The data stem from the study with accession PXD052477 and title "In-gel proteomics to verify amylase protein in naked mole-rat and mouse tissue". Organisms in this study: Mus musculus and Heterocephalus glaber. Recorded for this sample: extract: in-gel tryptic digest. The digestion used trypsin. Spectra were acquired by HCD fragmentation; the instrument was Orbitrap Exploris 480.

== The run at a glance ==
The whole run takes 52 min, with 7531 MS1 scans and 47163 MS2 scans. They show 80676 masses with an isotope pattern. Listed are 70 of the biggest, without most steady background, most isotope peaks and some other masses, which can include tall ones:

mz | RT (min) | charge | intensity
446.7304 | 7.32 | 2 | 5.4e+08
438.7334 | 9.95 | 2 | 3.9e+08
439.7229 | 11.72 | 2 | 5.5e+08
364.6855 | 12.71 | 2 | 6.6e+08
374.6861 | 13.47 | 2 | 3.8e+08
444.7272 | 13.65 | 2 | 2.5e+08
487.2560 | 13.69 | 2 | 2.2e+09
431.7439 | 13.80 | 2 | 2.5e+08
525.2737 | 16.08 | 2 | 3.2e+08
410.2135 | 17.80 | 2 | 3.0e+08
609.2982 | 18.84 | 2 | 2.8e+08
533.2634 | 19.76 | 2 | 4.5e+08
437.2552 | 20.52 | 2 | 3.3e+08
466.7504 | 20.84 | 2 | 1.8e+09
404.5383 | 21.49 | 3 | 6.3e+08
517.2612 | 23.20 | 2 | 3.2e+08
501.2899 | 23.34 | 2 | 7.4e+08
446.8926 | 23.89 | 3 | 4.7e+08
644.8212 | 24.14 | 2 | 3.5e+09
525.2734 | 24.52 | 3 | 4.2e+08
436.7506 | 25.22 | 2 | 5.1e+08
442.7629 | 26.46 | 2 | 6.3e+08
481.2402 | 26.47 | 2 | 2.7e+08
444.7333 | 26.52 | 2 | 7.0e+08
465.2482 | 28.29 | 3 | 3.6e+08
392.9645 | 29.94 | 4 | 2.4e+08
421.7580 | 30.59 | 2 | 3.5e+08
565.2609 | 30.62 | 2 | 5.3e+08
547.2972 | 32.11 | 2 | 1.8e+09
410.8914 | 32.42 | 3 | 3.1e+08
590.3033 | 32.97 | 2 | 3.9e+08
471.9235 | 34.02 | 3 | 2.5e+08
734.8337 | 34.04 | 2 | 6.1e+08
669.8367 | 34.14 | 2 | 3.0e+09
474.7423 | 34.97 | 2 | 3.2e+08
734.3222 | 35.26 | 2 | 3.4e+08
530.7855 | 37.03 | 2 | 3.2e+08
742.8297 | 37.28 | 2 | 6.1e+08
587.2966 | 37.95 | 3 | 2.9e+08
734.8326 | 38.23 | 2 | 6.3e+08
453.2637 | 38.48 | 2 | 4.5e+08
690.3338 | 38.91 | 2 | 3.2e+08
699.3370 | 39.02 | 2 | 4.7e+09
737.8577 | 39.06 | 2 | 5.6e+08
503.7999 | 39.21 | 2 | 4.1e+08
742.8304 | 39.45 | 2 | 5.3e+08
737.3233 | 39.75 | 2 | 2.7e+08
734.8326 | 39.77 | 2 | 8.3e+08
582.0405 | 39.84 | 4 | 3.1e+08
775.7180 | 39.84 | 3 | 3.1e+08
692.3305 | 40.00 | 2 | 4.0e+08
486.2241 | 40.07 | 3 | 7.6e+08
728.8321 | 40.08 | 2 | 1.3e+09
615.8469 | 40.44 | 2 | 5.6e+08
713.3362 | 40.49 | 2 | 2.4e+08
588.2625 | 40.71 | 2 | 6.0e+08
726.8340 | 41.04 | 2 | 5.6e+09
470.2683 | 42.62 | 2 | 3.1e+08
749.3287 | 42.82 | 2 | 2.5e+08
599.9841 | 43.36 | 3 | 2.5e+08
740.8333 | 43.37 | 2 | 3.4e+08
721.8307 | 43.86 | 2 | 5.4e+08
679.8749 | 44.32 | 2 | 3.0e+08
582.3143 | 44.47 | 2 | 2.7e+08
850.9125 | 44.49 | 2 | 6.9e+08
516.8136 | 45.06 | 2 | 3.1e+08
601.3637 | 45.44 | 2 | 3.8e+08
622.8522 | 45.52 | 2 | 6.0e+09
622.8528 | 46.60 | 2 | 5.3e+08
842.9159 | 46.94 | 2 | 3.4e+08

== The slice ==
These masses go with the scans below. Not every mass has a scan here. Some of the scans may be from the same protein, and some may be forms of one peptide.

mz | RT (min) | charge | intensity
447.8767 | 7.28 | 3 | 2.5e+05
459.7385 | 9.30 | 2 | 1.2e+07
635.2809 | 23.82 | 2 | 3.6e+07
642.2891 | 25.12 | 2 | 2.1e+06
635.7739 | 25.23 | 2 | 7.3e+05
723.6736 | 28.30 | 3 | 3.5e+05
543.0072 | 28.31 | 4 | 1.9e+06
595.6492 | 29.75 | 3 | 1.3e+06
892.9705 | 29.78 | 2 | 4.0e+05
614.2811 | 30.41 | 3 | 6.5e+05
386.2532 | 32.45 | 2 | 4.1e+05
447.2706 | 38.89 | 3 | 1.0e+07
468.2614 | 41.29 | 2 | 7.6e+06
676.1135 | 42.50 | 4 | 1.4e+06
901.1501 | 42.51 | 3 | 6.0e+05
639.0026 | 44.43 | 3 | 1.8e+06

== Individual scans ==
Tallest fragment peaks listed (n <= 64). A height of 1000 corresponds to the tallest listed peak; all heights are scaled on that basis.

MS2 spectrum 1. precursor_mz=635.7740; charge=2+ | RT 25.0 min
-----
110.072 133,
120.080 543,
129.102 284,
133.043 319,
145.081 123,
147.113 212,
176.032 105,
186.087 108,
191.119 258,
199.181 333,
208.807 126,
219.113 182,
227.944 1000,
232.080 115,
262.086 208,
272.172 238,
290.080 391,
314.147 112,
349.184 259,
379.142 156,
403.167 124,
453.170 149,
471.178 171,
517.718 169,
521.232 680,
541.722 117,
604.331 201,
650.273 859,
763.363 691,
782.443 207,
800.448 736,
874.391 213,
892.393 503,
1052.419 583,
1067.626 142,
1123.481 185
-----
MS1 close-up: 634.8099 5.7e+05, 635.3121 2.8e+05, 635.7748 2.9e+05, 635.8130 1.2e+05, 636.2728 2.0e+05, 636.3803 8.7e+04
Possible identities:
* FAC(+57.02)ELEGN(+0.98)SSR (confidence 0.98)
From: Indolethylamine N-methyltransferase (INMT, G5C3J7, Heterocephalus glaber)
Matched peaks:
- immonium F, 120.080
- immonium C(cam), 133.043
- a2, 191.119
- b2, 219.113
- internal C(+57.02)E-CO, 262.086
- internal C(+57.02)E, 290.080
- y3, 349.184
- b3, 379.142
- internal C(+57.02)EL, 403.167
- y9-H2O 2+, 517.718
- y5, 521.232
- y6, 650.273
- y7, 763.363
- y8-H2O, 874.391
- y8, 892.393
- y9, 1052.419
- y10, 1123.481

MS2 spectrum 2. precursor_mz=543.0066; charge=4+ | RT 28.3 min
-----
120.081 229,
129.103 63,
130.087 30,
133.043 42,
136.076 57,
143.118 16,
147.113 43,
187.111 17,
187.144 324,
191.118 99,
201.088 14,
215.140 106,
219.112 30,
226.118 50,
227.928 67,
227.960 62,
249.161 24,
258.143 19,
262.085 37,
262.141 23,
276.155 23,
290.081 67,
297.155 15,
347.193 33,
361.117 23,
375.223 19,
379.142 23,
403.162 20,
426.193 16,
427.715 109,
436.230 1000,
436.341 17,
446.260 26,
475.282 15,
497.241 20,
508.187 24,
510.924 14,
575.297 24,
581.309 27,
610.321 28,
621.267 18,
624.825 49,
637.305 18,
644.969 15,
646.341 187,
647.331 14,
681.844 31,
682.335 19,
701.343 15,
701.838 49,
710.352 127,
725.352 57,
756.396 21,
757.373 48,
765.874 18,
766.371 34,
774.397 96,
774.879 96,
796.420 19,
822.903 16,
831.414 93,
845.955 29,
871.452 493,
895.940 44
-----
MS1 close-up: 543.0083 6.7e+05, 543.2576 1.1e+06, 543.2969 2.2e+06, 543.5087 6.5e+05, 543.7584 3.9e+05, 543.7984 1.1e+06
Possible identities:
* FAC(+57.02)ELEGNSSRWQEKAEK (confidence 0.99)
From: Indolethylamine N-methyltransferase (INMT, G5C3J7, Heterocephalus glaber)
Matched peaks:
- immonium F, 120.081
- y1-H2O, 129.103
- y1-NH3, 130.087
- immonium C(cam), 133.043
- y1, 147.113
- a2, 191.118
- b2, 219.112
- y2-H2O, 258.143
- y2, 276.155
- y3, 347.193
- internal AC(+57.02)E, 361.117
- b3, 379.142
- internal C(+57.02)EL, 403.162
- y4, 475.282
- b4, 508.187
- y9 2+, 581.309
- b5, 621.267
- y10 2+, 624.825
- y11 2+, 681.844
- y12-H2O 2+, 701.343
- y12-NH3 2+, 701.838
- y12 2+, 710.352
- y13-H2O 2+, 765.874
- y13-NH3 2+, 766.371
- y13 2+, 774.879
- y14-NH3 2+, 822.903
- y14 2+, 831.414
- y15 2+, 895.940
Probable co-eluting peptide: TLPQAEALDK (2+, m/z 543.30): b2 215.140, y2 262.141, y3 375.223, y4 446.260, y6 646.341, y7 774.397, y8 871.452

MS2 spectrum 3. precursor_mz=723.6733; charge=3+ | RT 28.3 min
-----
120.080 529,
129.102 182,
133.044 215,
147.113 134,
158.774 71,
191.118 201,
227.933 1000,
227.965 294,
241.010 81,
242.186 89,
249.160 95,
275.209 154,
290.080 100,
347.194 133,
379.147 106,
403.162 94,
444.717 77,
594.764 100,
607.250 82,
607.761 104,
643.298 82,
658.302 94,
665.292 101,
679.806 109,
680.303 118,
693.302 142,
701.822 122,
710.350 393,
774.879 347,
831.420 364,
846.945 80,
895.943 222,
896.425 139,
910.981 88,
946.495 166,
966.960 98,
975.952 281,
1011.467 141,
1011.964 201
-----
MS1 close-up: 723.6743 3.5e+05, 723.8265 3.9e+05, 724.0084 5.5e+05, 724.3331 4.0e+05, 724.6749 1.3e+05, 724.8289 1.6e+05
The same neutral mass as scan 2, at another charge and at about the same time. The peaks in common include scan 2's b3, y1, y3, y12 2+, y13 2+, y14 2+ and y15 2+.
Possible identities:
* FAC(+57.02)ELEGNSSRWQEKAEK (confidence 0.90)
From: Indolethylamine N-methyltransferase (INMT, G5C3J7, Heterocephalus glaber)
Matched peaks:
- immonium F, 120.080
- y1-H2O, 129.102
- immonium C(cam), 133.044
- y1, 147.113
- a2, 191.118
- internal C(+57.02)E, 290.080
- y3, 347.194
- b3, 379.147
- y12 2+, 710.350
- y13 2+, 774.879
- y14 2+, 831.420
- y15 2+, 895.943
- y16-H2O 2+, 966.960
- y16 2+, 975.952
- y17 2+, 1011.467
- b17 2+, 1011.964

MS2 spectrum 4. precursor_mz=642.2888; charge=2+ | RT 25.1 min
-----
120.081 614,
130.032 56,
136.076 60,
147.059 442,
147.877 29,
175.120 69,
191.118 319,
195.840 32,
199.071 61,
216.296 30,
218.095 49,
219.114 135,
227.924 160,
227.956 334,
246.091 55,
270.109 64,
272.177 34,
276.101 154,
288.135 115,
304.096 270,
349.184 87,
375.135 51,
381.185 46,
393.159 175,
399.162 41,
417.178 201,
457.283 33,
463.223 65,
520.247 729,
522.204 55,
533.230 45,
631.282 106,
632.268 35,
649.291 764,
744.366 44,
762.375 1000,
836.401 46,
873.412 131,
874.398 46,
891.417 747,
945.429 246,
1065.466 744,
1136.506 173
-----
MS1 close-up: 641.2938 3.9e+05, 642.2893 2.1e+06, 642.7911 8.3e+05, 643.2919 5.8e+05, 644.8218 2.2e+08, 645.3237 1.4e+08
Against scan 1, the neutral mass is about 13.03 Da heavier. Recurring here: that scan's b2 and y3. Shifted by that mass: scan 1's y9 to 1065.466, y10 to 1136.506.
Possible identities:
* FAC(+71.04)ELEGNSSR (confidence 0.90)
From: Indolethylamine N-methyltransferase (INMT, G5C3J7, Heterocephalus glaber)
Matched peaks:
- immonium F, 120.081
- y1, 175.120
- a2, 191.118
- internal AC(+71.04)-CO, 218.095
- b2, 219.114
- internal AC(+71.04), 246.091
- internal C(+71.04)E-CO, 276.101
- internal C(+71.04)E, 304.096
- y3, 349.184
- internal AC(+71.04)E, 375.135
- b3, 393.159
- internal C(+71.04)EL, 417.178
- y4, 463.223
- y5, 520.247
- b4, 522.204
- y9 2+, 533.230
- y6-H2O, 631.282
- y6-NH3, 632.268
- y6, 649.291
- y7-H2O, 744.366
- y7, 762.375
- y8-H2O, 873.412
- y8-NH3, 874.398
- y8, 891.417
- y9, 1065.466
- y10, 1136.506

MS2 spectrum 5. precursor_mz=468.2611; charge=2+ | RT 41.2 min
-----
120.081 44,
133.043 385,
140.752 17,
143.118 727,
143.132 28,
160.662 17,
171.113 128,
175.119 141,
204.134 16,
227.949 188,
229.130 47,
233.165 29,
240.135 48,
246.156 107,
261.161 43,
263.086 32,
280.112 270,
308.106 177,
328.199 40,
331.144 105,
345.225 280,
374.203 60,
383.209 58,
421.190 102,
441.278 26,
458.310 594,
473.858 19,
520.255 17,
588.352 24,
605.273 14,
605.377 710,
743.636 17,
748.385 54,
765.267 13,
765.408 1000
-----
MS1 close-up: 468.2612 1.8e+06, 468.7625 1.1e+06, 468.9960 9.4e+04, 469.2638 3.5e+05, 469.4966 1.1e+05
Possible identities:
* GIC(+57.02)FIVAR (confidence 0.99)
From: Indolethylamine N-methyltransferase (INMT, G5C3J7, Heterocephalus glaber)
Matched peaks:
- immonium F, 120.081
- immonium C(cam), 133.043
- a2, 143.118
- b2, 171.113
- y1, 175.119
- y2-NH3, 229.130
- internal FI-CO, 233.165
- y2, 246.156
- internal FI, 261.161
- internal C(+57.02)F-CO, 280.112
- internal C(+57.02)F, 308.106
- y3-NH3, 328.199
- b3, 331.144
- y3, 345.225
- y6 2+, 383.209
- internal IC(+57.02)F, 421.190
- y4-NH3, 441.278
- y4, 458.310
- internal C(+57.02)FIV, 520.255
- y5-NH3, 588.352
- y5, 605.377
- y6-NH3, 748.385
- y6, 765.408

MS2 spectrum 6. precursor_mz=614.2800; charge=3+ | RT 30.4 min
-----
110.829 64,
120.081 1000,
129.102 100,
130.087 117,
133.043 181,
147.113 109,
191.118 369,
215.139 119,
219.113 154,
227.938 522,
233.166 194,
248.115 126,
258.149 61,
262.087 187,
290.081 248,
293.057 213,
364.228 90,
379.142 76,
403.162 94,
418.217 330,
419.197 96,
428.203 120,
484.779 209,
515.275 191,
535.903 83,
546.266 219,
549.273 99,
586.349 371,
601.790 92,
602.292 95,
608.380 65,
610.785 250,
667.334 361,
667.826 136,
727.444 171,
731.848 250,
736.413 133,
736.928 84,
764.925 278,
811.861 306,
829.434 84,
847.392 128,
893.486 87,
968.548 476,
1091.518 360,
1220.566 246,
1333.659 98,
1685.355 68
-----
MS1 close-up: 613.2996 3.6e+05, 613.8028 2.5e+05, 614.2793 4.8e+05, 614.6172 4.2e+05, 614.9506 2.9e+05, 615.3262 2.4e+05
Relative to scan 2, the neutral mass is about 328.18 Da lighter. Recurring here: that scan's b2, b3 and y1. Shifted by that mass, divided by the ion's charge: that scan's y12 2+ to 546.266 (y9 2+ here), y13 2+ to 610.785 (y10 2+ here), y14 2+ to 667.334 (y11 2+ here), y15 2+ to 731.848 (y12 2+ here).
Possible identities:
* FAC(+57.02)ELEGNSSRWQEK (confidence 0.99)
From: Indolethylamine N-methyltransferase (INMT, G5C3J7, Heterocephalus glaber)
Matched peaks:
- immonium F, 120.081
- y1-H2O, 129.102
- y1-NH3, 130.087
- immonium C(cam), 133.043
- y1, 147.113
- a2, 191.118
- b2, 219.113
- y2-H2O, 258.149
- internal C(+57.02)E-CO, 262.087
- internal C(+57.02)E, 290.081
- b3, 379.142
- internal C(+57.02)EL, 403.162
- y9 2+, 546.266
- y10-H2O 2+, 601.790
- y10-H2O 2+ isotope, 602.292
- y10 2+, 610.785
- y11 2+, 667.334
- y12 2+, 731.848
- y13 2+, 811.861
- y14 2+, 847.392
- y9, 1091.518
- y10, 1220.566
- y11, 1333.659

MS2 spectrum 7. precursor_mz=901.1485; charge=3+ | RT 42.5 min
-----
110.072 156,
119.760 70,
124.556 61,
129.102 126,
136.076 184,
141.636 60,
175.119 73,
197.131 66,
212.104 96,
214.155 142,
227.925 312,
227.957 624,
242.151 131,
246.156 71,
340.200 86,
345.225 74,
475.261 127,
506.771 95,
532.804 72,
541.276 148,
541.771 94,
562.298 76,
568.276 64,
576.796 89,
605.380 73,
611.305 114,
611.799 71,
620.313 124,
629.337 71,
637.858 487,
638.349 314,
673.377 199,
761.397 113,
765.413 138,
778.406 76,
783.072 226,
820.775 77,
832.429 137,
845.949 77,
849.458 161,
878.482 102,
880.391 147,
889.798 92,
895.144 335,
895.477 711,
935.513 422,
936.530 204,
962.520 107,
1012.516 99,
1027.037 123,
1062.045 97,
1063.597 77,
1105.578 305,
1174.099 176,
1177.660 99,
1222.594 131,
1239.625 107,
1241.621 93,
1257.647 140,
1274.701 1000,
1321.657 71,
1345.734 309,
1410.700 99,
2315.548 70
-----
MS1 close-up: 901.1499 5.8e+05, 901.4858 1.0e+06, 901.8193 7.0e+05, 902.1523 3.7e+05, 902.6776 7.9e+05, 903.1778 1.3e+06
Relative to scan 5, the neutral mass is about 1765.92 Da heavier. Shared peaks include that scan's y1, y2, y3, y5 and y6.
Possible identities:
* QLLHSAQAYSASVAPNKGIC(+57.02)FIVAR (confidence 0.99)
From: Indolethylamine N-methyltransferase (INMT, G5C3J7, Heterocephalus glaber)
Matched peaks:
- immonium H, 110.072
- immonium Y, 136.076
- y1, 175.119
- internal PN, 212.104
- a2, 214.155
- b2, 242.151
- y2, 246.156
- internal PNK, 340.200
- y3, 345.225
- b4-NH3, 475.261
- b9 2+, 506.771
- b10-H2O 2+, 541.276
- b10-NH3 2+, 541.771
- b5-NH3, 562.298
- b11-H2O 2+, 576.796
- y5, 605.380
- b12-H2O 2+, 620.313
- y11-NH3 2+, 629.337
- y11 2+, 637.858
- y12 2+, 673.377
- b7-NH3, 761.397
- y6, 765.413
- b7, 778.406
- y22 3+, 783.072
- b8-NH3, 832.429
- b8, 849.458
- y7, 878.482
- precursor-H2O 3+, 895.144
- precursor-NH3 3+, 895.477
- y8, 935.513
- y18 2+, 962.520
- b9, 1012.516
- y20 2+, 1062.045
- y9, 1063.597
- y21 2+, 1105.578
- y22 2+, 1174.099
- y10, 1177.660
- b12-H2O, 1239.625
- b12, 1257.647
- y11, 1274.701
- y12, 1345.734
- b14-NH3, 1410.700

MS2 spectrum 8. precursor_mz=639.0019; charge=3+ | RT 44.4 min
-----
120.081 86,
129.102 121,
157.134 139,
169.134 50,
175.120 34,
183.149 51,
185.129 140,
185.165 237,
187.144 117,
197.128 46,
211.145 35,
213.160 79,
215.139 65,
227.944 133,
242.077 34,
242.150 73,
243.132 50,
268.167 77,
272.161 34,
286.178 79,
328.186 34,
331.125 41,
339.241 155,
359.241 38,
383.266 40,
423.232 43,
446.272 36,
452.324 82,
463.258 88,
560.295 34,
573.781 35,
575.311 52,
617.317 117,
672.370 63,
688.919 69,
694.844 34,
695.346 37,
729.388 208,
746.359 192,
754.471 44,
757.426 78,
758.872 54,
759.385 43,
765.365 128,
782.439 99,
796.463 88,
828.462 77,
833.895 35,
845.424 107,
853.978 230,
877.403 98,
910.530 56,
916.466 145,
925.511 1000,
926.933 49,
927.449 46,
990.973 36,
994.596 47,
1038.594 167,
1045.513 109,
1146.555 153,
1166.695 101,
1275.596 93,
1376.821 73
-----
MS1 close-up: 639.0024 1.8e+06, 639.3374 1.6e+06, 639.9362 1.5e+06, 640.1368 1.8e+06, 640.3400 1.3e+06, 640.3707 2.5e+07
Possible identities:
* LATLGALETEAVEGHTFR (confidence 0.99)
From: nucleoside diphosphate phosphatase (Entpd5, A0AAX6RZM1, Heterocephalus glaber)
Matched peaks:
- immonium F, 120.081
- a2, 157.134
- y1, 175.120
- b2, 185.129
- internal LGA, 242.150
- b3-H2O, 268.167
- internal TLG, 272.161
- b3, 286.178
- y3, 423.232
- y4, 560.295
- y10 2+, 573.781
- y5, 617.317
- y12 2+, 694.844
- y12 2+ isotope, 695.346
- y6, 746.359
- y14 2+, 758.872
- y7, 845.424
- y8, 916.466
- y9, 1045.513
- y10, 1146.555
- y11, 1275.596

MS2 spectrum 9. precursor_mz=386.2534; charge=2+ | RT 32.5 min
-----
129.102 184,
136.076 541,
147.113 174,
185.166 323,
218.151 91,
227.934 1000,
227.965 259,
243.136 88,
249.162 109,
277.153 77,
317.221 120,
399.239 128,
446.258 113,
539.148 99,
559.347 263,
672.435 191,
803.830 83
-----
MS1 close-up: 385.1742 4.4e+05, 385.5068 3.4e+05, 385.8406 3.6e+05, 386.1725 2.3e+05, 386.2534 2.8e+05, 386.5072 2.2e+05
Possible identities:
* VLLEVAK (confidence 0.99)
From: nucleoside diphosphate phosphatase (Entpd5, A0AAX6RZM1, Heterocephalus glaber)
Matched peaks:
- y1-H2O, 129.102
- y1, 147.113
- a2, 185.166
- y2, 218.151
- y3, 317.221
- y4, 446.258
- y5, 559.347
- y6, 672.435

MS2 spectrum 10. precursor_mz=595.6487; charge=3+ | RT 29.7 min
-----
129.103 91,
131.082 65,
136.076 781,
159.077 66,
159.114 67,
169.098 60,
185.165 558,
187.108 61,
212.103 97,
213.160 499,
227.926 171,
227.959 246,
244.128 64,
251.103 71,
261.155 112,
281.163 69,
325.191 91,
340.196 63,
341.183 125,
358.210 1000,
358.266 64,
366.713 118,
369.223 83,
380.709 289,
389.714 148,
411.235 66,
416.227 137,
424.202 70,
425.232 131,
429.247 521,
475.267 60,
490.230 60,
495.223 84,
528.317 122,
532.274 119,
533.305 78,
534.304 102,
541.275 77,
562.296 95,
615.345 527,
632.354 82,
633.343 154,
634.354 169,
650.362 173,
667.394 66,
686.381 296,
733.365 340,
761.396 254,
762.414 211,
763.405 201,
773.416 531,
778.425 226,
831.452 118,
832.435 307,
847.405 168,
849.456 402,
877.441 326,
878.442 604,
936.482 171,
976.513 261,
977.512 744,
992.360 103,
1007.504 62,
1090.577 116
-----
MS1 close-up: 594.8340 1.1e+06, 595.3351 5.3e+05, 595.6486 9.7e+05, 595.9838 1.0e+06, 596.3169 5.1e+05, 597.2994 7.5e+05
Compared with scan 7, this peptide measures about 916.50 Da lighter. Shared peaks include scan 7's b8. Shifted by that mass: that scan's y10 to 261.155 (y2 here), y11 to 358.210 (y3 here).
Possible identities:
* QLLHSAQAYSASVAPNK (confidence 0.99)
From: Indolethylamine N-methyltransferase (INMT, G5C3J7, Heterocephalus glaber)
Matched peaks:
- y1-H2O, 129.103
- y2 2+, 131.082
- immonium Y, 136.076
- internal SA, 159.077
- internal SV-CO, 159.114
- internal AP, 169.098
- internal SV, 187.108
- internal PN, 212.103
- y2-NH3, 244.128
- internal YS, 251.103
- y2, 261.155
- b5-H2O 2+, 281.163
- y3-H2O, 340.196
- y3-NH3, 341.183
- y3, 358.210
- b7-H2O 2+, 380.709
- b7 2+, 389.714
- y4-H2O, 411.235
- b8-H2O 2+, 416.227
- b8 2+, 425.232
- y4, 429.247
- b4-NH3, 475.267
- y5, 528.317
- b10-H2O 2+, 541.275
- b5-NH3, 562.296
- y6, 615.345
- b6-H2O, 632.354
- b6-NH3, 633.343
- b6, 650.362
- y7, 686.381
- b7-NH3, 761.396
- y15-H2O 2+, 763.405
- y8, 773.416
- b7, 778.425
- b8-H2O, 831.452
- b8-NH3, 832.435
- b8, 849.456
- y9, 936.482
- y10, 1007.504

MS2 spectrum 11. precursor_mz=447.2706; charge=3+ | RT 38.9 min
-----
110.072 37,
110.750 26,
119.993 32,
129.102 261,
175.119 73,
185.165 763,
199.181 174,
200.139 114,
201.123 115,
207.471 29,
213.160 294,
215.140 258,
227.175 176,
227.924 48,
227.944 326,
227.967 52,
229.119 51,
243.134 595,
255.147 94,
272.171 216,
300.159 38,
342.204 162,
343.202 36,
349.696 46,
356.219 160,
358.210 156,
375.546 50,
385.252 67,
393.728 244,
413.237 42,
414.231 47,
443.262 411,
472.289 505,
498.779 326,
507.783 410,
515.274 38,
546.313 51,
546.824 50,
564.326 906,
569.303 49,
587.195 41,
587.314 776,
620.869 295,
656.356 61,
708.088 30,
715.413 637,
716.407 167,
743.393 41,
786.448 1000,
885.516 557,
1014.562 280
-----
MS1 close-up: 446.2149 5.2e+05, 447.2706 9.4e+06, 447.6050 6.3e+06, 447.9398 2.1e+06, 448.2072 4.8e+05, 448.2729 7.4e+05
Relative to scan 9, this peptide measures about 568.30 Da heavier. Shifted by that mass: scan 9's y1 to 715.413 (y6 here), y2 to 786.448 (y7 here), y3 to 885.516 (y8 here), y4 to 1014.562 (y9 here).
Possible identities:
* VLLEVAKDSIPR (confidence 0.99)
From: nucleoside diphosphate phosphatase (Entpd5, A0AAX6RZM1, Heterocephalus glaber)
Matched peaks:
- y1, 175.119
- a2, 185.165
- internal LL-CO, 199.181
- internal AK, 200.139
- internal SI, 201.123
- b2, 213.160
- internal LE-CO, 215.140
- internal LL, 227.175
- internal EV, 229.119
- internal LE, 243.134
- y2-NH3, 255.147
- y2, 272.171
- internal LEV, 342.204
- y6-NH3 2+, 349.696
- internal LLE, 356.219
- y6 2+, 358.210
- y3, 385.252
- y7 2+, 393.728
- internal LEVA, 413.237
- y8 2+, 443.262
- y4, 472.289
- y9-H2O 2+, 498.779
- y9 2+, 507.783
- y10 2+, 564.326
- y5-H2O, 569.303
- y5, 587.314
- y11 2+, 620.869
- y6, 715.413
- y7, 786.448
- y8, 885.516
- y9, 1014.562

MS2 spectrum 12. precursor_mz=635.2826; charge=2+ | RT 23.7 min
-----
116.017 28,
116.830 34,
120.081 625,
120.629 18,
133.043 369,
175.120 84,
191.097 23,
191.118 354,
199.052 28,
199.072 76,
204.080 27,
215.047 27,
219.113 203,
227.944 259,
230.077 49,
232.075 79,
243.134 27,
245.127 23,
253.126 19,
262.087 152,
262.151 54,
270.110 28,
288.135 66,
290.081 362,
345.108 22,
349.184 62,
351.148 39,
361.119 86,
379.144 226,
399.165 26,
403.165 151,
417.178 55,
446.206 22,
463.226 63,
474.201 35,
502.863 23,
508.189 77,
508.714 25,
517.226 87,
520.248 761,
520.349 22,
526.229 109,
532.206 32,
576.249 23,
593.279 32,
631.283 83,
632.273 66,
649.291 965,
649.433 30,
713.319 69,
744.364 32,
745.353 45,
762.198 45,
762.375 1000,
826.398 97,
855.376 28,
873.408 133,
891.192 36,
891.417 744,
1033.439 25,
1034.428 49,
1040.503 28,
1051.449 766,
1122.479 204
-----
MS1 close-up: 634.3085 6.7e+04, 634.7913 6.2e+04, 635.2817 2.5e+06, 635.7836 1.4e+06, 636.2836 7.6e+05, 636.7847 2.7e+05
Compared with scan 1, the neutral mass is about 0.98 Da lighter. Shared peaks include that scan's b2, b3 and y3. Moved by the same mass: scan 1's y5 to 520.248, y6 to 649.291, y7 to 762.375, y8 to 891.417, y9 to 1051.449.
Possible identities:
* FAC(+57.02)ELEGNSSR (confidence 0.99)
From: Indolethylamine N-methyltransferase (INMT, G5C3J7, Heterocephalus glaber)
Matched peaks:
- immonium F, 120.081
- immonium C(cam), 133.043
- y1, 175.120
- a2, 191.118
- internal AC(+57.02)-CO, 204.080
- b2, 219.113
- internal AC(+57.02), 232.075
- internal EL, 243.134
- y2-NH3, 245.127
- internal C(+57.02)E-CO, 262.087
- y2, 262.151
- internal C(+57.02)E, 290.081
- y3, 349.184
- a3, 351.148
- internal AC(+57.02)E, 361.119
- b3, 379.144
- internal C(+57.02)EL, 403.165
- y4, 463.226
- internal AC(+57.02)EL, 474.201
- b4, 508.189
- y9-H2O 2+, 517.226
- y5, 520.248
- y9 2+, 526.229
- internal C(+57.02)ELE, 532.206
- y6-H2O, 631.283
- y6, 649.291
- y7-H2O, 744.364
- y7-NH3, 745.353
- y7, 762.375
- y8-H2O, 873.408
- y8, 891.417
- y9-H2O, 1033.439
- y9-NH3, 1034.428
- y9, 1051.449
- y10, 1122.479

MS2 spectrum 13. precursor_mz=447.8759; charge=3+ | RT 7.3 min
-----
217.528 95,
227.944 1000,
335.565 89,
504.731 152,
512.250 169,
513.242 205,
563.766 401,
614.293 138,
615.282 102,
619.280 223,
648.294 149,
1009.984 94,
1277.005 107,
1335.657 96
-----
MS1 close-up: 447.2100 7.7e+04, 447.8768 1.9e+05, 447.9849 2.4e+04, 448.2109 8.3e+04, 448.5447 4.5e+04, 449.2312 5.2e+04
Possible identities:
* NTTQNRDYSSR (confidence 0.90)
From: Unconventional myosin-Ie isoform X1 (Myo1e, A0AAX6R7F0, Heterocephalus glaber)
Matched peaks:
- y8-NH3 2+, 504.731
- y4, 512.250
- y8 2+, 513.242
- y9 2+, 563.766
- y10 2+, 614.293

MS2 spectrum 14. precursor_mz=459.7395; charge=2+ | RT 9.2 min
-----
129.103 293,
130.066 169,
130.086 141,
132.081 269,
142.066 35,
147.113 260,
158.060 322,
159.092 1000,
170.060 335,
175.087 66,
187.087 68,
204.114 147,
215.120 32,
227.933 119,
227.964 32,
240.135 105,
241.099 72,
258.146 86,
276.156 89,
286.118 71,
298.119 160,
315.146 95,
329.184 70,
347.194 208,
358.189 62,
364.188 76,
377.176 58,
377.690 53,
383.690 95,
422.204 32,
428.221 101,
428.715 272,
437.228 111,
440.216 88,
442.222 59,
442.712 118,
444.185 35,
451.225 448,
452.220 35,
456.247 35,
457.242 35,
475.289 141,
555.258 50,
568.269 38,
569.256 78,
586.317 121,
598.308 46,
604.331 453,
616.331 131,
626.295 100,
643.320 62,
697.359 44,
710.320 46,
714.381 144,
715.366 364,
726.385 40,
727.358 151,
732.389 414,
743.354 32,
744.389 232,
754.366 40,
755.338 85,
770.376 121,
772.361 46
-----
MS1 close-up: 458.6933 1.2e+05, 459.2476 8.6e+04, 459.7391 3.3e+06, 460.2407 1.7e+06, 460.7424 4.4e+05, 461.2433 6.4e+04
Relative to scan 2, the neutral mass is about 1250.53 Da lighter. Shared peaks include that scan's y1, y2, y3 and y4.
Possible identities:
* WQEKAEK (confidence 0.99)
From: Indolethylamine N-methyltransferase (INMT, G5C3J7, Heterocephalus glaber)
Matched peaks:
- y1-H2O, 129.103
- y1-NH3, 130.086
- y1, 147.113
- immonium W, 159.092
- y2-H2O, 258.146
- y2, 276.156
- b2-NH3, 298.119
- b2, 315.146
- y3-H2O, 329.184
- y3, 347.194
- y6-NH3 2+, 358.189
- b3, 444.185
- precursor-NH3 2+, 451.225
- internal QEKA, 457.242
- y4, 475.289
- b4-NH3, 555.258
- y5-H2O, 586.317
- y5, 604.331
- b5-NH3, 626.295
- b5, 643.320
- y6-H2O, 714.381
- y6-NH3, 715.366
- y6, 732.389
- b6-NH3, 755.338
- b6, 772.361

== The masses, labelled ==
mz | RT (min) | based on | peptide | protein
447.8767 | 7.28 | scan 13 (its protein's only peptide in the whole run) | NTTQNRDYSSR | Myo1e (rests on one peptide)
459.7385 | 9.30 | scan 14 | WQEKAEK | INMT
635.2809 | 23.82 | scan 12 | FAC(+57.02)ELEGNSSR | INMT
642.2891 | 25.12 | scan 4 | FAC(+71.04)ELEGNSSR | INMT
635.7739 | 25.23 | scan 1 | FAC(+57.02)ELEGN(+0.98)SSR | INMT
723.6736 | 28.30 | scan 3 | FAC(+57.02)ELEGNSSRWQEKAEK | INMT
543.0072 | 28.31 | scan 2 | FAC(+57.02)ELEGNSSRWQEKAEK | INMT
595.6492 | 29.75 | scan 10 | QLLHSAQAYSASVAPNK | INMT
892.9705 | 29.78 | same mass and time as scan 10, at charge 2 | QLLHSAQAYSASVAPNK | INMT
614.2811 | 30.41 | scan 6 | FAC(+57.02)ELEGNSSRWQEK | INMT
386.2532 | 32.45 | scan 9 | VLLEVAK | Entpd5
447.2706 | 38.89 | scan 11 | VLLEVAKDSIPR | Entpd5
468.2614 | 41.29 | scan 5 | GIC(+57.02)FIVAR | INMT
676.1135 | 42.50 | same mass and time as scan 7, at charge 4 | QLLHSAQAYSASVAPNKGIC(+57.02)FIVAR | INMT
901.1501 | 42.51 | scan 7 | QLLHSAQAYSASVAPNKGIC(+57.02)FIVAR | INMT
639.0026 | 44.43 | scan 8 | LATLGALETEAVEGHTFR | Entpd5

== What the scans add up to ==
- Scans 1, 2, 3, 4, 5, 6, 7, 10, 12 and 14: 7 peptides of Indolethylamine N-methyltransferase (INMT, G5C3J7, Heterocephalus glaber). These scans cover residues 113-130 and 234-258 of its 263 residues.
- Scans 8, 9 and 11: 3 peptides of nucleoside diphosphate phosphatase (Entpd5, A0AAX6RZM1, Heterocephalus glaber). These scans cover residues 106-117 and 280-297 of its 456 residues.